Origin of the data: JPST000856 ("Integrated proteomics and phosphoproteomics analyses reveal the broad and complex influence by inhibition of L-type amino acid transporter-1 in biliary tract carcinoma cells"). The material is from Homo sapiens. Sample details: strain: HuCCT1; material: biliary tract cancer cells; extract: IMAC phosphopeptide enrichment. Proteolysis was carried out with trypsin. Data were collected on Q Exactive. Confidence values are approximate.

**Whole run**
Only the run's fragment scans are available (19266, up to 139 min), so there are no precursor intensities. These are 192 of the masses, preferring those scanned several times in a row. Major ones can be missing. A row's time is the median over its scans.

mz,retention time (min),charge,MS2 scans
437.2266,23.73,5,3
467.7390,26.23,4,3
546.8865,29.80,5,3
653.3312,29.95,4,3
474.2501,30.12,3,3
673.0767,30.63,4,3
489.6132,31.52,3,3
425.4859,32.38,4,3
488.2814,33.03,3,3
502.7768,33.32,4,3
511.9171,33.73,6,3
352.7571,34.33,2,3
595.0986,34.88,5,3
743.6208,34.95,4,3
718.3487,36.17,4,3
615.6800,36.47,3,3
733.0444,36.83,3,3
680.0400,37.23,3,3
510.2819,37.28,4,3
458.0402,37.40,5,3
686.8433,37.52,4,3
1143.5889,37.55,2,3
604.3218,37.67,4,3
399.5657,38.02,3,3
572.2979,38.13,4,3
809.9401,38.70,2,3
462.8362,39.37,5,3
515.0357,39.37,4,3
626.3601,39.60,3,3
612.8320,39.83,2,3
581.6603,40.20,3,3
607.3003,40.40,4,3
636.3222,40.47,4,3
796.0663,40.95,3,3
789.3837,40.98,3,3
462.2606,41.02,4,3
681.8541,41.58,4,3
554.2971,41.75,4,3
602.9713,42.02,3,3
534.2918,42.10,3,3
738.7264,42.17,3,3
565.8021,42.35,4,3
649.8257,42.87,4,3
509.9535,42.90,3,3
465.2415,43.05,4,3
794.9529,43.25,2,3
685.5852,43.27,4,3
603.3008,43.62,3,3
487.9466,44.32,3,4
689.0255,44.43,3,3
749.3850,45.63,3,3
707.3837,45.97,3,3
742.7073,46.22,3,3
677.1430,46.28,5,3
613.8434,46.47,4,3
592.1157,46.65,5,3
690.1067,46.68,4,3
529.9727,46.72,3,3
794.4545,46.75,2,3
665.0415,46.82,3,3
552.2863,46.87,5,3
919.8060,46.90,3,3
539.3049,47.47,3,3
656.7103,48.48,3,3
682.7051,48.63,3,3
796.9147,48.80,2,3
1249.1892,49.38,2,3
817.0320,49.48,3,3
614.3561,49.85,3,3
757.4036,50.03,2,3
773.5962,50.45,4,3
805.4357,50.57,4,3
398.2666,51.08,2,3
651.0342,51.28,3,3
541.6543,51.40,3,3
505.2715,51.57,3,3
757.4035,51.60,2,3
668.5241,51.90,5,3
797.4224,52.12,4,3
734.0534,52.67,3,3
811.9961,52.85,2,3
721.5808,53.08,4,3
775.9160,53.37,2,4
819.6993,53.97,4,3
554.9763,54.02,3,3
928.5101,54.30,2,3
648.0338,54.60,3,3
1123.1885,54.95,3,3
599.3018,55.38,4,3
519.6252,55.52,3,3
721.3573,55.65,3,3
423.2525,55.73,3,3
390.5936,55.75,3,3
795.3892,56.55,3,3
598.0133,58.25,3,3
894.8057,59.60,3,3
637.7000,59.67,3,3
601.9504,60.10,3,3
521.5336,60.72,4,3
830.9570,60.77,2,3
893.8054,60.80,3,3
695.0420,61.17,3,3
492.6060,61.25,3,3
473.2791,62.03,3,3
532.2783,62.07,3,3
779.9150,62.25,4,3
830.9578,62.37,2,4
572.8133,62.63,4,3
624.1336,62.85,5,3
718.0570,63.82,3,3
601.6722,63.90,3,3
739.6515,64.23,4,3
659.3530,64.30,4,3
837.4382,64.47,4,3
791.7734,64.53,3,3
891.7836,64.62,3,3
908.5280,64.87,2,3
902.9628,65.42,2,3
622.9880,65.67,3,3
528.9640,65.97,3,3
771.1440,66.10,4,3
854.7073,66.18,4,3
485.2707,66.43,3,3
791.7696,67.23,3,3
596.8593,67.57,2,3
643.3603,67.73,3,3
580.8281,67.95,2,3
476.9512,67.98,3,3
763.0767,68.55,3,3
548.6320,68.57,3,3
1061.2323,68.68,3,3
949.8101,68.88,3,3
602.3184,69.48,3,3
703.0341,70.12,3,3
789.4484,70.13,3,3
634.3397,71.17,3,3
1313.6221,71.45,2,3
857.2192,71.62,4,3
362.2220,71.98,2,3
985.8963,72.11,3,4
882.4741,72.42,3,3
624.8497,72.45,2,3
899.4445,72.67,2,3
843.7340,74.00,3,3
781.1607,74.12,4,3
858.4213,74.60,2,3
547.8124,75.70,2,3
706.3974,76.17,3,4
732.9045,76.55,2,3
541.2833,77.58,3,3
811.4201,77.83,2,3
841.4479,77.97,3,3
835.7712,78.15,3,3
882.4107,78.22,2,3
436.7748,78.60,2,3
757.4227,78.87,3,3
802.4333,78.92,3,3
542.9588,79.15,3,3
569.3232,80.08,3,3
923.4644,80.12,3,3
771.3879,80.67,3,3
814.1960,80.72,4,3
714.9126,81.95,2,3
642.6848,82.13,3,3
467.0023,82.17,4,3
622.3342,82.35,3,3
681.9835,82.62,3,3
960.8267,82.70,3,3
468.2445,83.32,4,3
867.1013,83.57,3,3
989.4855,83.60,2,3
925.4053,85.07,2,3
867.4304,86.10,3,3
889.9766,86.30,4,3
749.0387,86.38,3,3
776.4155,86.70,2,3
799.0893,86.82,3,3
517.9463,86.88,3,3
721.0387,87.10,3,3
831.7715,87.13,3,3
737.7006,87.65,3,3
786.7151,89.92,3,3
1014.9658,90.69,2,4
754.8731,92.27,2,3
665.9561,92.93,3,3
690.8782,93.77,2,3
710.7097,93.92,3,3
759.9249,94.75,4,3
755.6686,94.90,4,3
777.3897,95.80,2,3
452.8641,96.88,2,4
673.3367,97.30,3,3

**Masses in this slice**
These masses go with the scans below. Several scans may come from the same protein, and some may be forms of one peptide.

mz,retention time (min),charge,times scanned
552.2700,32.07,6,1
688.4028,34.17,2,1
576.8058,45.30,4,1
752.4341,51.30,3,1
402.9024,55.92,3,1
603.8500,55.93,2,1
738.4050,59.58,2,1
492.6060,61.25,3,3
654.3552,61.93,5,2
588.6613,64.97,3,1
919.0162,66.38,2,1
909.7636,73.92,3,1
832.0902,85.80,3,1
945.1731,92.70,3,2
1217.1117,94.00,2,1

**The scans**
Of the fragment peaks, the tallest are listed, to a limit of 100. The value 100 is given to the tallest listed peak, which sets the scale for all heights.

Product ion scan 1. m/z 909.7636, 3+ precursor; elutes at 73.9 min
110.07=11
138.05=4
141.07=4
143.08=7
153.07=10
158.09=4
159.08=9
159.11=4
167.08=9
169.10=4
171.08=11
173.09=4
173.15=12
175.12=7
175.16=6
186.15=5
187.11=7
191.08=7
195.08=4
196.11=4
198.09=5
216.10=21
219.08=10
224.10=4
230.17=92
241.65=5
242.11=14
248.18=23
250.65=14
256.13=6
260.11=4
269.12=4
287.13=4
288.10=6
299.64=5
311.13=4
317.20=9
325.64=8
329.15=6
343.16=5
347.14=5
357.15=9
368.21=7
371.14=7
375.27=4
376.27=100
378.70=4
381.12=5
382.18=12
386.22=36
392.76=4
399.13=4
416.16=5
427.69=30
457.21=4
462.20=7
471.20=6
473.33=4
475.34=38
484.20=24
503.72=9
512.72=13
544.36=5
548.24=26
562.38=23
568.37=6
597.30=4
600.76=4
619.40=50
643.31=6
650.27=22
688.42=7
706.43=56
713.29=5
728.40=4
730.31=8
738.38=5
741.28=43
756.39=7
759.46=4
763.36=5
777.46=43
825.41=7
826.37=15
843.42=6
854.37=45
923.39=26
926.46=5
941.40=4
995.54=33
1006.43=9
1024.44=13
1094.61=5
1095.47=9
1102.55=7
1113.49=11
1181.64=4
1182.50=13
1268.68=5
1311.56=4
Peak assignments:
ion	m/z
y1 +K(tmt)	376.27
y2 +V	475.34
y3 +S	562.38
y4 +G	619.40
y5 +S	706.43
y6 +A	777.46
y8 +SM	995.54
y9 +V	1094.61
y10 +S	1181.64
y11 +S	1268.68
y15²⁺	843.42
b1 +(tmt)-S	317.20
b2 +S(ph)	484.20
b4 +PC(cam)	741.28
b5 +L	854.37
b6 +S	941.40
b8 +TA	1113.49
y3-H2O	544.36
y5-H2O	688.42
y6-H2O	759.46
b2-H3PO4	386.22
b4-H3PO4	643.31
b5-H3PO4	756.39
b6-H2O	923.39
b7-H2O	1024.44
b8-H2O	1095.47
b9-H3PO4	1102.55
b9-H2O	1182.50
a4	713.29
a5	826.37
int AS-H2O	141.07
int AS	159.08
int SV-CO	159.11
int SV-H2O	169.10
int TA	173.09
int SV	187.11
int MS-CO	191.08
int SQ-H2O	198.09
int SQ	216.10
int MS	219.08
int QM	260.11
int ASQ-H2O	269.12
int ASQ	287.13
int SQM	347.14
int C(cam)LST	462.20
tag ion	230.17
Candidate peptides:
1. (tmt)-SS(ph)PC(cam)LSTASQMSSVSMASGSVK(tmt) | 98%
Source protein: Calmodulin-regulated spectrin-associated protein 1 (CAMSAP1, Q5T5Y3)

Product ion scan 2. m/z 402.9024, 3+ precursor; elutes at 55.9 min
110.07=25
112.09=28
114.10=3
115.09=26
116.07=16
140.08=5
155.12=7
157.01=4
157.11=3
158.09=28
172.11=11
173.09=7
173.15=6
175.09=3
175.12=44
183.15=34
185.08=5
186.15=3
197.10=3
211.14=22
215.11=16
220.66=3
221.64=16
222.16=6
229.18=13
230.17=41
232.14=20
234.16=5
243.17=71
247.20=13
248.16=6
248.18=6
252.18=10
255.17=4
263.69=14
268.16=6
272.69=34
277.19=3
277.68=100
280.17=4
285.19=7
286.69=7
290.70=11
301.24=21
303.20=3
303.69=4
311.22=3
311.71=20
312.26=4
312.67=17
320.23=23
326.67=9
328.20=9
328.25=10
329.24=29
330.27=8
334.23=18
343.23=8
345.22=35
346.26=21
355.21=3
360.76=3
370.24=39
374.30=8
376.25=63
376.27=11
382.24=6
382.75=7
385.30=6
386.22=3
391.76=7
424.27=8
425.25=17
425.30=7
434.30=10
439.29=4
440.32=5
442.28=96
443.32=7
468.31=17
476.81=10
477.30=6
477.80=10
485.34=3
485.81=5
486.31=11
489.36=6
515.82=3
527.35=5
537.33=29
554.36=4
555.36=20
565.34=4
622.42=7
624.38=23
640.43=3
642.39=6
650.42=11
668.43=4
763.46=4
Peak assignments:
ion	m/z
y1 +R	175.12
y2 +G	232.14
y3 +L	345.22
y4 +P	442.28
y4²⁺	221.64
y5 +L	555.36
b1 +(tmt)-V	329.24
b2 +R	485.34
b2²⁺	243.17
b3²⁺ +S(ph)	326.67
y1-H2O	157.11
y1-NH3	158.09
y2-NH3	215.11
y3-NH3	328.20
y4-H2O	424.27
y4-NH3	425.25
y6-H3PO4	624.38
b2-NH3	468.31
b3-H3PO4	554.36
b3-H3PO4²⁺	277.68
b4-H3PO4²⁺	334.23
b5-H3PO4²⁺	382.75
b6-H3PO4²⁺	439.29
a1	301.24
precursor-H3PO4³⁺	370.24
int LP-CO	183.15
int LP	211.14
int PLG	268.16
imm R-NH3	112.09
tag ion	230.17
Candidate peptides:
1. (tmt)-VRS(ph)LPLGR | 99%
Source protein: Innate immunity activator protein (INAVA, Q3KP66)

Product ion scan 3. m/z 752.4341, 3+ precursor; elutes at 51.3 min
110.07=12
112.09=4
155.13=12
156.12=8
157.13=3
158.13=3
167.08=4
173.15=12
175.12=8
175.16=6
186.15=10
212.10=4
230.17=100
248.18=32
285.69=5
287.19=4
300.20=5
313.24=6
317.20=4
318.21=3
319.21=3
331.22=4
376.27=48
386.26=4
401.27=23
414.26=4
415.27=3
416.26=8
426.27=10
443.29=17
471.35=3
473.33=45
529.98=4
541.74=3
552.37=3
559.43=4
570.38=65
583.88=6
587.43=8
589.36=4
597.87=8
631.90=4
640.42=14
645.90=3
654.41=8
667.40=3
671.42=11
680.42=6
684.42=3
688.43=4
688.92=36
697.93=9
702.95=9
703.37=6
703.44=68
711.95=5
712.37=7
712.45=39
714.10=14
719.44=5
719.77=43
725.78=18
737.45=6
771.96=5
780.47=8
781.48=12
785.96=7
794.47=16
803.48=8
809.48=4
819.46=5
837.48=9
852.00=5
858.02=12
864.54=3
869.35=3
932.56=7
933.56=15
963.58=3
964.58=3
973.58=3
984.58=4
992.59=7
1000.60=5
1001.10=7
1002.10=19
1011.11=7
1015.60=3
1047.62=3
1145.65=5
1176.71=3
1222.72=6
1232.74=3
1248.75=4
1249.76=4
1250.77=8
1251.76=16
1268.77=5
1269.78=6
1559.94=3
Peak assignments:
ion	m/z
y1 +K(tmt)	376.27
y2 +P	473.33
y3 +P	570.38
y3²⁺	285.69
y4 +N	684.42
y5 +P	781.48
b1 +(tmt)-G	287.19
b2 +R	443.29
b6	837.48
b7²⁺ +K(tmt)	597.87
b8²⁺ +L	654.41
y3-H2O	552.37
y4-NH3	667.40
y7-H3PO4	963.58
y12-H3PO4²⁺	858.02
b2-NH3	426.27
b6-H2O	819.46
b7-NH3²⁺	589.36
b8-NH3²⁺	645.90
b9-H3PO4²⁺	688.92
b10-H3PO4²⁺	737.45
b11-H3PO4²⁺	794.47
a6	809.48
precursor-H3PO4³⁺	719.77
imm R-NH3	112.09
tag ion	230.17
Candidate peptides:
1. (tmt)-GRPPAEK(tmt)LS(ph)PNPPK(tmt) | 99%
Source protein: SWI/SNF-related matrix-associated actin-dependent regulator of chromatin subfamily A member 2 (SMARCA2, P51531)

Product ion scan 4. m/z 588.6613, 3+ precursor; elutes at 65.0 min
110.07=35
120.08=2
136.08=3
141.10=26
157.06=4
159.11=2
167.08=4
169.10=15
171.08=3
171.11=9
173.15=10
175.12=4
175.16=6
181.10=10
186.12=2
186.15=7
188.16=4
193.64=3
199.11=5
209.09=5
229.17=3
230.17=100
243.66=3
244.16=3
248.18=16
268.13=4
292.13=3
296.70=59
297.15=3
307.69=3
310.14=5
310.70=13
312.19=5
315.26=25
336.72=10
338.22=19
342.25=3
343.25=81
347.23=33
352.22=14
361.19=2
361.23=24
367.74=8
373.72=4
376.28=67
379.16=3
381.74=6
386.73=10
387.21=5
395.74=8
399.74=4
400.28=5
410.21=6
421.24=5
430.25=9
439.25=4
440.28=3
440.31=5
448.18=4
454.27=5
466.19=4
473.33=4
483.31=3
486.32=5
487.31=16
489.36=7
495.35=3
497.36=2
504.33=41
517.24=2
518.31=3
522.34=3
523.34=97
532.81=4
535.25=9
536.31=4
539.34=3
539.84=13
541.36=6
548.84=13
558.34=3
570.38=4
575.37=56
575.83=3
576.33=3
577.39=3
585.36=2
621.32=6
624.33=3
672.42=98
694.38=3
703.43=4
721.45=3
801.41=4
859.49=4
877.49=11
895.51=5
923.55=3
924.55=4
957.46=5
Peak assignments:
ion	m/z
y1 +K(tmt)	376.28
y2 +Q	504.33
y3 +A	575.37
y4 +P	672.42
y4²⁺	336.72
b1 +(tmt)-L	343.25
b2 +P	440.31
b3 +T(ph)	621.32
y2-H2O	486.32
y2-NH3	487.31
y2-NH3²⁺	244.16
y3-NH3	558.34
b3-H3PO4	523.34
b5-H3PO4	721.45
b5-H2O	801.41
b7-H3PO4	895.51
a1	315.26
int PA-CO	141.10
int PA	169.10
int PT-CO	171.11
int PT-H2O	181.10
int PT	199.11
int PAQ	297.15
tag ion	230.17
Candidate peptides:
1. (tmt)-LPT(ph)PTSSVPAQK(tmt) | 98%
Source protein: WW domain-containing adapter protein with coiled-coil (WAC, Q9BTA9)

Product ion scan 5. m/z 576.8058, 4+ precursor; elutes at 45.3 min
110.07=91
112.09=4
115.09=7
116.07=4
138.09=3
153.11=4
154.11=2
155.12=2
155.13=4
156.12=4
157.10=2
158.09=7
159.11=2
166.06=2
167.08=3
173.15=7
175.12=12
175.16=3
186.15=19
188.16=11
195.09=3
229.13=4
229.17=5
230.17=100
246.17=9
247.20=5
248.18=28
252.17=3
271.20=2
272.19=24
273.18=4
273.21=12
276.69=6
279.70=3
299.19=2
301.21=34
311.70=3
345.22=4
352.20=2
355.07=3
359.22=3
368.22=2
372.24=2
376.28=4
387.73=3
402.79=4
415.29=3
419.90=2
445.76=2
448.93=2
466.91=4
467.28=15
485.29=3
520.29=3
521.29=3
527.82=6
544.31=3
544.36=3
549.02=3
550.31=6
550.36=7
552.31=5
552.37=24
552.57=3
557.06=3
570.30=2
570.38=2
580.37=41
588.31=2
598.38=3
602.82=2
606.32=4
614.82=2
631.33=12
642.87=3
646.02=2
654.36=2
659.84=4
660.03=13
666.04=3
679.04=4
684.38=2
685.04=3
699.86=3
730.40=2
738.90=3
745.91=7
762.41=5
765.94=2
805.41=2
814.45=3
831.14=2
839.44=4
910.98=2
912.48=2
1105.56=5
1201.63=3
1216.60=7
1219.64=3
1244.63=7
Peak assignments: none
Candidate peptides: none found

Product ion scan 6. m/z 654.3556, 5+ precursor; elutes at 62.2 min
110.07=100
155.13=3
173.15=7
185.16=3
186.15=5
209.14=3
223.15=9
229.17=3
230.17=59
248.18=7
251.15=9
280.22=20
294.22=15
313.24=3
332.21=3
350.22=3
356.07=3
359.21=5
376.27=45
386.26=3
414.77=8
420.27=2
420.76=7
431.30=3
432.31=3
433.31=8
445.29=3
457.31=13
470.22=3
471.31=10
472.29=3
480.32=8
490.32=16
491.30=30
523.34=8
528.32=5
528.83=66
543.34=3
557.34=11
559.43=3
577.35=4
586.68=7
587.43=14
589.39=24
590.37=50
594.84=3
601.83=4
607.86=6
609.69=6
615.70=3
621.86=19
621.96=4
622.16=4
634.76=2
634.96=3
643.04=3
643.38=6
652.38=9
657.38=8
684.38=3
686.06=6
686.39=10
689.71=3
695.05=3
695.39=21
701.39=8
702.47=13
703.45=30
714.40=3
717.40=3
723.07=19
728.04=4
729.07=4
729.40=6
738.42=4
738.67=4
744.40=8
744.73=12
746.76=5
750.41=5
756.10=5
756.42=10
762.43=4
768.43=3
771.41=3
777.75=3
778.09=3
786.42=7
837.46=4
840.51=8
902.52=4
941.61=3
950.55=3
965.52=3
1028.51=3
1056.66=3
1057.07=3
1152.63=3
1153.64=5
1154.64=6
Peak assignments: none
Candidate peptides: no confident match

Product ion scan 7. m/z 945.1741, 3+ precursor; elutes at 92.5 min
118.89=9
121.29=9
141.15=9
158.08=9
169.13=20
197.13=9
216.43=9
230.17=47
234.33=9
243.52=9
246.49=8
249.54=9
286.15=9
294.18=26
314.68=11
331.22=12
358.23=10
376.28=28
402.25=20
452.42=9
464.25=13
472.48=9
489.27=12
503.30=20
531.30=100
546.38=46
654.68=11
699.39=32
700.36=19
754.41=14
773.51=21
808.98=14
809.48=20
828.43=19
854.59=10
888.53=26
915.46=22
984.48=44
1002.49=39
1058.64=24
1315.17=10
Peak assignments:
ion	m/z
y1 +K(tmt)	376.28
y3 +GL	546.38
y5 +NL	773.51
y6 +D	888.53
y8 +GI	1058.64
b1 +(tmt)-T	331.22
b2 +A	402.25
b3 +E	531.30
b5 +PA	699.39
b6 +E	828.43
b7 +S	915.46
b8 +S	1002.49
b8-H2O	984.48
a3	503.30
int VP-CO	169.13
int VP	197.13
int VPP	294.18
tag ion	230.17
Candidate peptides:
1. (tmt)-TAEPAESSVPPVTS(ph)IGIDNLGLK(tmt) | 55%
2. (tmt)-TAEPAESSVPPVT(ph)SIGIDNLGLK(tmt) | 45%
Source protein: Solute carrier family 35 member F2 (SLC35F2, Q8IXU6)

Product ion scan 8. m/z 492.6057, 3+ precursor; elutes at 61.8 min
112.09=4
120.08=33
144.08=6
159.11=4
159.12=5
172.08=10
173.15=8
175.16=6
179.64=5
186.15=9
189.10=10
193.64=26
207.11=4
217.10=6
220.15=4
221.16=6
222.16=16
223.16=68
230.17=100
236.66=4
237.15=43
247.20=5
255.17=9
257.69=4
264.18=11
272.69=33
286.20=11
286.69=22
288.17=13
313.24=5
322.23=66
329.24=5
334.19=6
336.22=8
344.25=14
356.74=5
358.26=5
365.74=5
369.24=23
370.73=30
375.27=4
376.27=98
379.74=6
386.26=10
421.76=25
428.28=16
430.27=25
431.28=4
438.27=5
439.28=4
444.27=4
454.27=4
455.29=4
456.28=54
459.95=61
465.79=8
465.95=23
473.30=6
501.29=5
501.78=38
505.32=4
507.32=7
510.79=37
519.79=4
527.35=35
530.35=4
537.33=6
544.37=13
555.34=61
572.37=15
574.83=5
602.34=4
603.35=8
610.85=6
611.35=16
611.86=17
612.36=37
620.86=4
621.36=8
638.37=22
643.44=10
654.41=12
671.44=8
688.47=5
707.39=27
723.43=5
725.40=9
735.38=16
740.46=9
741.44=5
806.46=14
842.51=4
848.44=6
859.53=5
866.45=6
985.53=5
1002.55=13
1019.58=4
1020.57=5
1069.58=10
Peak assignments:
ion	m/z
y1 +K(tmt)	376.27
y3 +FD	638.37
b1²⁺ +(tmt)-R	193.64
b2 +S	473.30
b2²⁺	237.15
b3 +V	572.37
b3²⁺	286.69
b4 +V	671.44
b4²⁺	336.22
y1-H2O	358.26
y4-H3PO4	707.39
y5-H3PO4	806.46
b2-H2O	455.29
b2-NH3	456.28
b3-NH3	555.34
b4-NH3	654.41
b5-H3PO4	740.46
b5-H3PO4²⁺	370.73
b6-H3PO4²⁺	444.27
b7-H3PO4	1002.55
b7-H3PO4²⁺	501.78
a3	544.37
a4	643.44
precursor-H3PO4³⁺	459.95
imm R-NH3	112.09
imm F	120.08
tag ion	230.17
Candidate peptides:
1. (tmt)-RSVVS(ph)FDK(tmt) | 99%
Source protein: Scaffold attachment factor B1 (SAFB, Q15424)

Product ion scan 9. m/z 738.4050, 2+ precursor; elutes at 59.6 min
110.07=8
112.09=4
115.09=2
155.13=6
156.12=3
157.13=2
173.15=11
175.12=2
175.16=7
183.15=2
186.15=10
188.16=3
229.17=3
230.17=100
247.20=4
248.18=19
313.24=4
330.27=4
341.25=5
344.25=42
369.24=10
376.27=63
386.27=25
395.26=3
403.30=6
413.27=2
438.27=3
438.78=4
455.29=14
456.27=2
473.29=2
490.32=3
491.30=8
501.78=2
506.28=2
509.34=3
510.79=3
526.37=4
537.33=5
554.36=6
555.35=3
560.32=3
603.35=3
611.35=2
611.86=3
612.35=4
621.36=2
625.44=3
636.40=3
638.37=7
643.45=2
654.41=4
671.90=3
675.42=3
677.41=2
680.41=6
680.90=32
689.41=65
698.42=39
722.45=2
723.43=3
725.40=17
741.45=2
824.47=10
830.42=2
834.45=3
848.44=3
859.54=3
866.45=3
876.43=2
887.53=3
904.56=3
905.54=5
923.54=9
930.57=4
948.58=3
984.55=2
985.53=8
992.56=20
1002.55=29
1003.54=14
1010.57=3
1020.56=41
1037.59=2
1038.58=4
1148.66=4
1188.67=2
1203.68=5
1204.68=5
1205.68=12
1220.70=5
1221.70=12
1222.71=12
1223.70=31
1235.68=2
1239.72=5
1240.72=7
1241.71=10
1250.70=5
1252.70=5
Peak assignments:
ion	m/z
y1 +K(tmt)	376.27
y2 +D	491.30
y3 +F	638.37
y4 +S	725.40
y5 +V	824.47
y6 +V	923.54
b1 +(tmt)-R	386.27
y2-H2O	473.29
y7-H3PO4	992.56
b2-H3PO4	455.29
b3-H3PO4	554.36
b6-H3PO4	887.53
b7-H3PO4	1002.55
b7-H3PO4²⁺	501.78
precursor-H3PO4²⁺	689.41
imm R-NH3	112.09
tag ion	230.17
Candidate peptides:
1. (tmt)-RS(ph)VVSFDK(tmt) | 98%
Source protein: Scaffold attachment factor B1 (SAFB, Q15424)

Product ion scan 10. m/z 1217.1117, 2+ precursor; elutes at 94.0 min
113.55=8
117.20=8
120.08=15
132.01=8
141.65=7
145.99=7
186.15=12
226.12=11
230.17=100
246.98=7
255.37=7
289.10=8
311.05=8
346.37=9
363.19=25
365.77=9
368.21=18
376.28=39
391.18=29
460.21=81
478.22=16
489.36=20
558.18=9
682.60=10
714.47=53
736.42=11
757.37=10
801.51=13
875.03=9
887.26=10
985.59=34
Peak assignments:
ion	m/z
y1 +K(tmt)	376.28
b7	985.59
tag ion	230.17
Candidate peptides:
1. (tmt)-ELADITLDPPPNC(cam)S(ph)AGPK(tmt) | 45%
2. (tmt)-C(cam)S(ph)PTVAFVEFPSSPQLK(tmt) via the M+1 peak | 25%
3. (tmt)-ELADIT(ph)LDPPPNC(cam)SAGPK(tmt) | 5%
Source protein: Ubiquitin-conjugating enzyme E2 E1 (UBE2E1, P51965), if the peptide is right

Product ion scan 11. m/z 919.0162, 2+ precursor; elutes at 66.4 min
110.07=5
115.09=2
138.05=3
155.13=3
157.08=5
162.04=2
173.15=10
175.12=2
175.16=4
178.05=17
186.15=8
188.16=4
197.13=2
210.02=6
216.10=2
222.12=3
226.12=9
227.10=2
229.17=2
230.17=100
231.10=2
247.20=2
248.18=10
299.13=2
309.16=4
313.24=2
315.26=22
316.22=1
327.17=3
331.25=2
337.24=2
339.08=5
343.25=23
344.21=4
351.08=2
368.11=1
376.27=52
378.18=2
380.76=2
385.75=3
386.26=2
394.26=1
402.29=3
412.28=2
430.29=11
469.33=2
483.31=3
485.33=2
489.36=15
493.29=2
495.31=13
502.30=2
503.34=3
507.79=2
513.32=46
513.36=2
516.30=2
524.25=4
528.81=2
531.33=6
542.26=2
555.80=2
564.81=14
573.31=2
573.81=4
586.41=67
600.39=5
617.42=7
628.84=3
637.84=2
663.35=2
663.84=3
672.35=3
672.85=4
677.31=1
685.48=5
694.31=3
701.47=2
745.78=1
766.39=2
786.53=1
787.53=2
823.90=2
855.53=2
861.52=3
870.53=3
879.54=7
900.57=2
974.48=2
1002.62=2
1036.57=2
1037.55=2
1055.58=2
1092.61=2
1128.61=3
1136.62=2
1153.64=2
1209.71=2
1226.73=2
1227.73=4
Peak assignments:
ion	m/z
y1 +K(tmt)	376.27
y2 +I	489.36
y3 +P	586.41
y4 +V	685.48
y5 +T	786.53
y6 +N	900.57
y9 +PQT	1226.73
b1 +(tmt)-I	343.25
b2 +S	430.29
b2-H2O	412.28
b3-H3PO4	513.32
b9-H3PO4	1153.64
a1	315.26
a2	402.29
int PQT-H2O	309.16
int PQT	327.17
int PQTNT	542.26
tag ion	230.17
Candidate peptides:
1. (tmt)-IST(ph)PQTNTVPIK(tmt) | 75%
2. (tmt)-ISTPQT(ph)NTVPIK(tmt) | 20%
Source protein: WW domain-containing adapter protein with coiled-coil (WAC, Q9BTA9)

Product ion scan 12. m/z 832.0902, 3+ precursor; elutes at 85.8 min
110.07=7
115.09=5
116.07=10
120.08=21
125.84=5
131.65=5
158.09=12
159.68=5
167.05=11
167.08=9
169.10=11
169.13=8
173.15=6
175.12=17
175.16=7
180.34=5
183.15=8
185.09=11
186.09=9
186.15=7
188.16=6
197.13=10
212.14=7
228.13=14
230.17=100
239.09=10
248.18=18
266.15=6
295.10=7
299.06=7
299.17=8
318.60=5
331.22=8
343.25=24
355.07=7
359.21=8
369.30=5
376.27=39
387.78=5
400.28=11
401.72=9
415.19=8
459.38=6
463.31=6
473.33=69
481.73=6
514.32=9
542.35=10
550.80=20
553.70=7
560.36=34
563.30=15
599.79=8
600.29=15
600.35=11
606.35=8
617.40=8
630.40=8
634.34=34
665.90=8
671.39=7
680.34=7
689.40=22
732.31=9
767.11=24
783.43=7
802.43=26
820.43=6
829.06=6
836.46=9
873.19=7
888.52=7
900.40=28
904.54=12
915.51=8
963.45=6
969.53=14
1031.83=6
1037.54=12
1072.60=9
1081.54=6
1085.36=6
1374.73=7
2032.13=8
Peak assignments: none
Candidate peptides: unidentified

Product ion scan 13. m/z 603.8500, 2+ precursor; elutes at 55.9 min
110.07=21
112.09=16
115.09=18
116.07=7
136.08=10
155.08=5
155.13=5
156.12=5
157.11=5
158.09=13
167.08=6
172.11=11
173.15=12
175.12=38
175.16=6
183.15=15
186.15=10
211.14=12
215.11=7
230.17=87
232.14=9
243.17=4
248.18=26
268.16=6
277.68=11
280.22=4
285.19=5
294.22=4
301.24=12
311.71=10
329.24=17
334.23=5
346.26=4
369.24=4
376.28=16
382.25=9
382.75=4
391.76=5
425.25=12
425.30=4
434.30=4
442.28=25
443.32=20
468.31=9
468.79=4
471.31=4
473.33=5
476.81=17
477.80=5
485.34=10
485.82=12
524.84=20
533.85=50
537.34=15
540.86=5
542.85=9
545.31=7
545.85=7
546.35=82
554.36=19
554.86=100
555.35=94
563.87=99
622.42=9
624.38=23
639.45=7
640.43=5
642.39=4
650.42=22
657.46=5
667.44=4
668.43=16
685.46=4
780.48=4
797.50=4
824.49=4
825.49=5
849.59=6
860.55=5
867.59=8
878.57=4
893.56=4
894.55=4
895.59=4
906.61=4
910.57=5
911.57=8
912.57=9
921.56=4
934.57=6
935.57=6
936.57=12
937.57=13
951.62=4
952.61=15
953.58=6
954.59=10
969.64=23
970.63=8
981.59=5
The same neutral mass as scan 2, at another charge and at about the same time. Recurring here: that scan's b1, b2, y1, y2 and y4.
Peak assignments:
ion	m/z
y1 +R	175.12
y2 +G	232.14
y4 +PL	442.28
b1 +(tmt)-V	329.24
b2 +R	485.34
y1-H2O	157.11
y1-NH3	158.09
y2-NH3	215.11
y4-NH3	425.25
y6-H3PO4	624.38
y7-H3PO4	780.48
b2-NH3	468.31
b3-H3PO4	554.36
b4-H3PO4	667.44
b4-H3PO4²⁺	334.23
b5-H3PO4²⁺	382.75
a1	301.24
precursor-H3PO4²⁺	554.86
int PLG	268.16
imm R-NH3	112.09
tag ion	230.17
Candidate peptides:
1. (tmt)-VRS(ph)LPLGR | 99%
Source protein: Innate immunity activator protein (INAVA, Q3KP66)

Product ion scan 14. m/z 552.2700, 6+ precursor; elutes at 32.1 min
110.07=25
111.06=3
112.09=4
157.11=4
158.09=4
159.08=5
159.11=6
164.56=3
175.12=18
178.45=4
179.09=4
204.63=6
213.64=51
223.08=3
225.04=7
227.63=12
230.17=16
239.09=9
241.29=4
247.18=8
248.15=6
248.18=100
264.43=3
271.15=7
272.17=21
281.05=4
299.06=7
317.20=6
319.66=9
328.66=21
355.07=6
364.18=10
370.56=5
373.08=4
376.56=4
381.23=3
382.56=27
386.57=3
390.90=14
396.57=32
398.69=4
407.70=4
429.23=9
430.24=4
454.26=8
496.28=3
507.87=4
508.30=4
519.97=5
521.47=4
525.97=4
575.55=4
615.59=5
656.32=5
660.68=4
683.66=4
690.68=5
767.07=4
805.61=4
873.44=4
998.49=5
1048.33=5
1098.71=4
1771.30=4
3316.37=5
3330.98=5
Peak assignments:
ion	m/z
y1 +R	175.12
b2 +(tmt)-HS	454.26
b2²⁺	227.63
b3²⁺ +S	271.15
b4 +D	656.32
b4²⁺	328.66
b5²⁺ +A	364.18
y1-H2O	157.11
y1-NH3	158.09
b4-H2O²⁺	319.66
b6-H3PO4²⁺	398.69
imm H	110.07
imm R-NH3	112.09
tag ion	230.17
Candidate peptides:
1. (tmt)-HSSDAS(ph)SLLPQNILSQTSRHNDRDYR via the M+2 peak | 20%
2. (tmt)-HSSDASS(ph)LLPQNILSQTSRHNDRDYR via the M+2 peak | 20%
Source protein: WW domain-containing adapter protein with coiled-coil (WAC, Q9BTA9), if the peptide is right

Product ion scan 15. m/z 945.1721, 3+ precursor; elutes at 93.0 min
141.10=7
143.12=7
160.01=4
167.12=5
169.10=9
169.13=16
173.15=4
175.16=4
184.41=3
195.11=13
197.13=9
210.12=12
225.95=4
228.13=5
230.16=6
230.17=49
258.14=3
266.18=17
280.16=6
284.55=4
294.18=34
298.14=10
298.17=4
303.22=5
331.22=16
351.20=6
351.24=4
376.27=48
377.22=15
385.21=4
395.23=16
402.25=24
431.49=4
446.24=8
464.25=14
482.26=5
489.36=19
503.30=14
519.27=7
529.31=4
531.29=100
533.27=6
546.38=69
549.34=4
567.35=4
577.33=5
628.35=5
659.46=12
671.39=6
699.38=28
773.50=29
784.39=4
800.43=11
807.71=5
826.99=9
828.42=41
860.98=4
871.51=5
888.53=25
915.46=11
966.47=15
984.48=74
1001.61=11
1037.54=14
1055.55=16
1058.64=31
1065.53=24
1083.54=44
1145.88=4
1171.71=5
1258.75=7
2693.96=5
Peak assignments:
ion	m/z
y1 +K(tmt)	376.27
y2 +L	489.36
y3 +G	546.38
y4 +L	659.46
y5 +N	773.50
y6 +D	888.53
y7 +I	1001.61
y8 +G	1058.64
y9 +I	1171.71
y10 +S	1258.75
y14²⁺	826.99
b1 +(tmt)-T	331.22
b2 +A	402.25
b3 +E	531.29
b4 +P	628.35
b5 +A	699.38
b6 +E	828.42
b7 +S	915.46
y11-H2O²⁺	671.39
b8-H3PO4	984.48
b9-H3PO4	1083.54
a1	303.22
a3	503.30
a6	800.43
int PA-CO	141.10
int PP-CO	167.12
int PA	169.10
int VP-CO	169.13
int PP	195.11
int VP	197.13
int NL	228.13
int SIG	258.14
int PVT-H2O	280.16
int VPP	294.18
int AEP	298.14
int PVT	298.17
int PVTS	385.21
int PPVT	395.23
int PPVTS	482.26
tag ion	230.17
Candidate peptides:
1. (tmt)-TAEPAESS(ph)VPPVTSIGIDNLGLK(tmt) | 98%
Source protein: Solute carrier family 35 member F2 (SLC35F2, Q8IXU6)

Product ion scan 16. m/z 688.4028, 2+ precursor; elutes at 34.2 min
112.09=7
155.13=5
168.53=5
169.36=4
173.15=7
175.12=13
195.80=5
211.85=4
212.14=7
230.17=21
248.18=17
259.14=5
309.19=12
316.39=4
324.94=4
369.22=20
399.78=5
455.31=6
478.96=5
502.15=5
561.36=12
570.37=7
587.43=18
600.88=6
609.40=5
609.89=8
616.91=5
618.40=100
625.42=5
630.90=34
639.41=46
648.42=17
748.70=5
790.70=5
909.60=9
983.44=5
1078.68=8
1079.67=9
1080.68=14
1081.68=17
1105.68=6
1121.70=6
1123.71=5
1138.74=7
Peak assignments:
ion	m/z
y1 +R	175.12
y3 +PP	369.22
b1 +(tmt)-K(tmt)	587.43
b4-H3PO4	909.60
b4-H3PO4²⁺	455.31
precursor-H3PO4²⁺	639.41
imm R-NH3	112.09
tag ion	230.17
Candidate peptides:
1. (tmt)-K(tmt)PRS(ph)PPR | 90%
Source protein: Myelin-associated oligodendrocyte basic protein (MOBP, Q13875) (or a close relative)

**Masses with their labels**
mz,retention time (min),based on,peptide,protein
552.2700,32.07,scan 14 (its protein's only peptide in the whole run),(tmt)-HSSDAS(ph)SLLPQNILSQTSRHNDRDYR via the M+2 peak (only a guess),"WAC, if the peptide is right (rests on one peptide)"
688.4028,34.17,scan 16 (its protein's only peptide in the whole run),(tmt)-K(tmt)PRS(ph)PPR,MOBP (or a close relative) (rests on one peptide)
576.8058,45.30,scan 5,unassigned,-
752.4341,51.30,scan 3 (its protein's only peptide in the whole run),(tmt)-GRPPAEK(tmt)LS(ph)PNPPK(tmt),SMARCA2 (rests on one peptide)
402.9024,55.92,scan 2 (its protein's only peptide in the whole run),(tmt)-VRS(ph)LPLGR,INAVA (rests on one peptide)
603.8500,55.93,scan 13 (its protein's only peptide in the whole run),(tmt)-VRS(ph)LPLGR,INAVA (rests on one peptide)
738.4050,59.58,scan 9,(tmt)-RS(ph)VVSFDK(tmt),SAFB
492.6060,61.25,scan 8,(tmt)-RSVVS(ph)FDK(tmt),SAFB
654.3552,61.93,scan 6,unassigned,-
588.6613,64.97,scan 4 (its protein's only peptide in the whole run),(tmt)-LPT(ph)PTSSVPAQK(tmt),WAC (rests on one peptide)
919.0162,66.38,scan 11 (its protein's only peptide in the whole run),(tmt)-IST(ph)PQTNTVPIK(tmt) (site uncertain),WAC (rests on one peptide)
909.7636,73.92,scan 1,(tmt)-SS(ph)PC(cam)LSTASQMSSVSMASGSVK(tmt),CAMSAP1
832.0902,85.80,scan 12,unassigned,-
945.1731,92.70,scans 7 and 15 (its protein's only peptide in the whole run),(tmt)-TAEPAESS(ph)VPPVTSIGIDNLGLK(tmt),SLC35F2 (rests on one peptide)
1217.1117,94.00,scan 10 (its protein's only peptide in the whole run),(tmt)-ELADITLDPPPNC(cam)S(ph)AGPK(tmt) (only a guess),"UBE2E1, if the peptide is right (rests on one peptide)"

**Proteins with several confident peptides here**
- Scans 4 and 11: 2 peptides of WW domain-containing adapter protein with coiled-coil (WAC, Q9BTA9). These scans cover residues 291-302 and 455-466 of its 647 residues. Scan 14 may belong here too.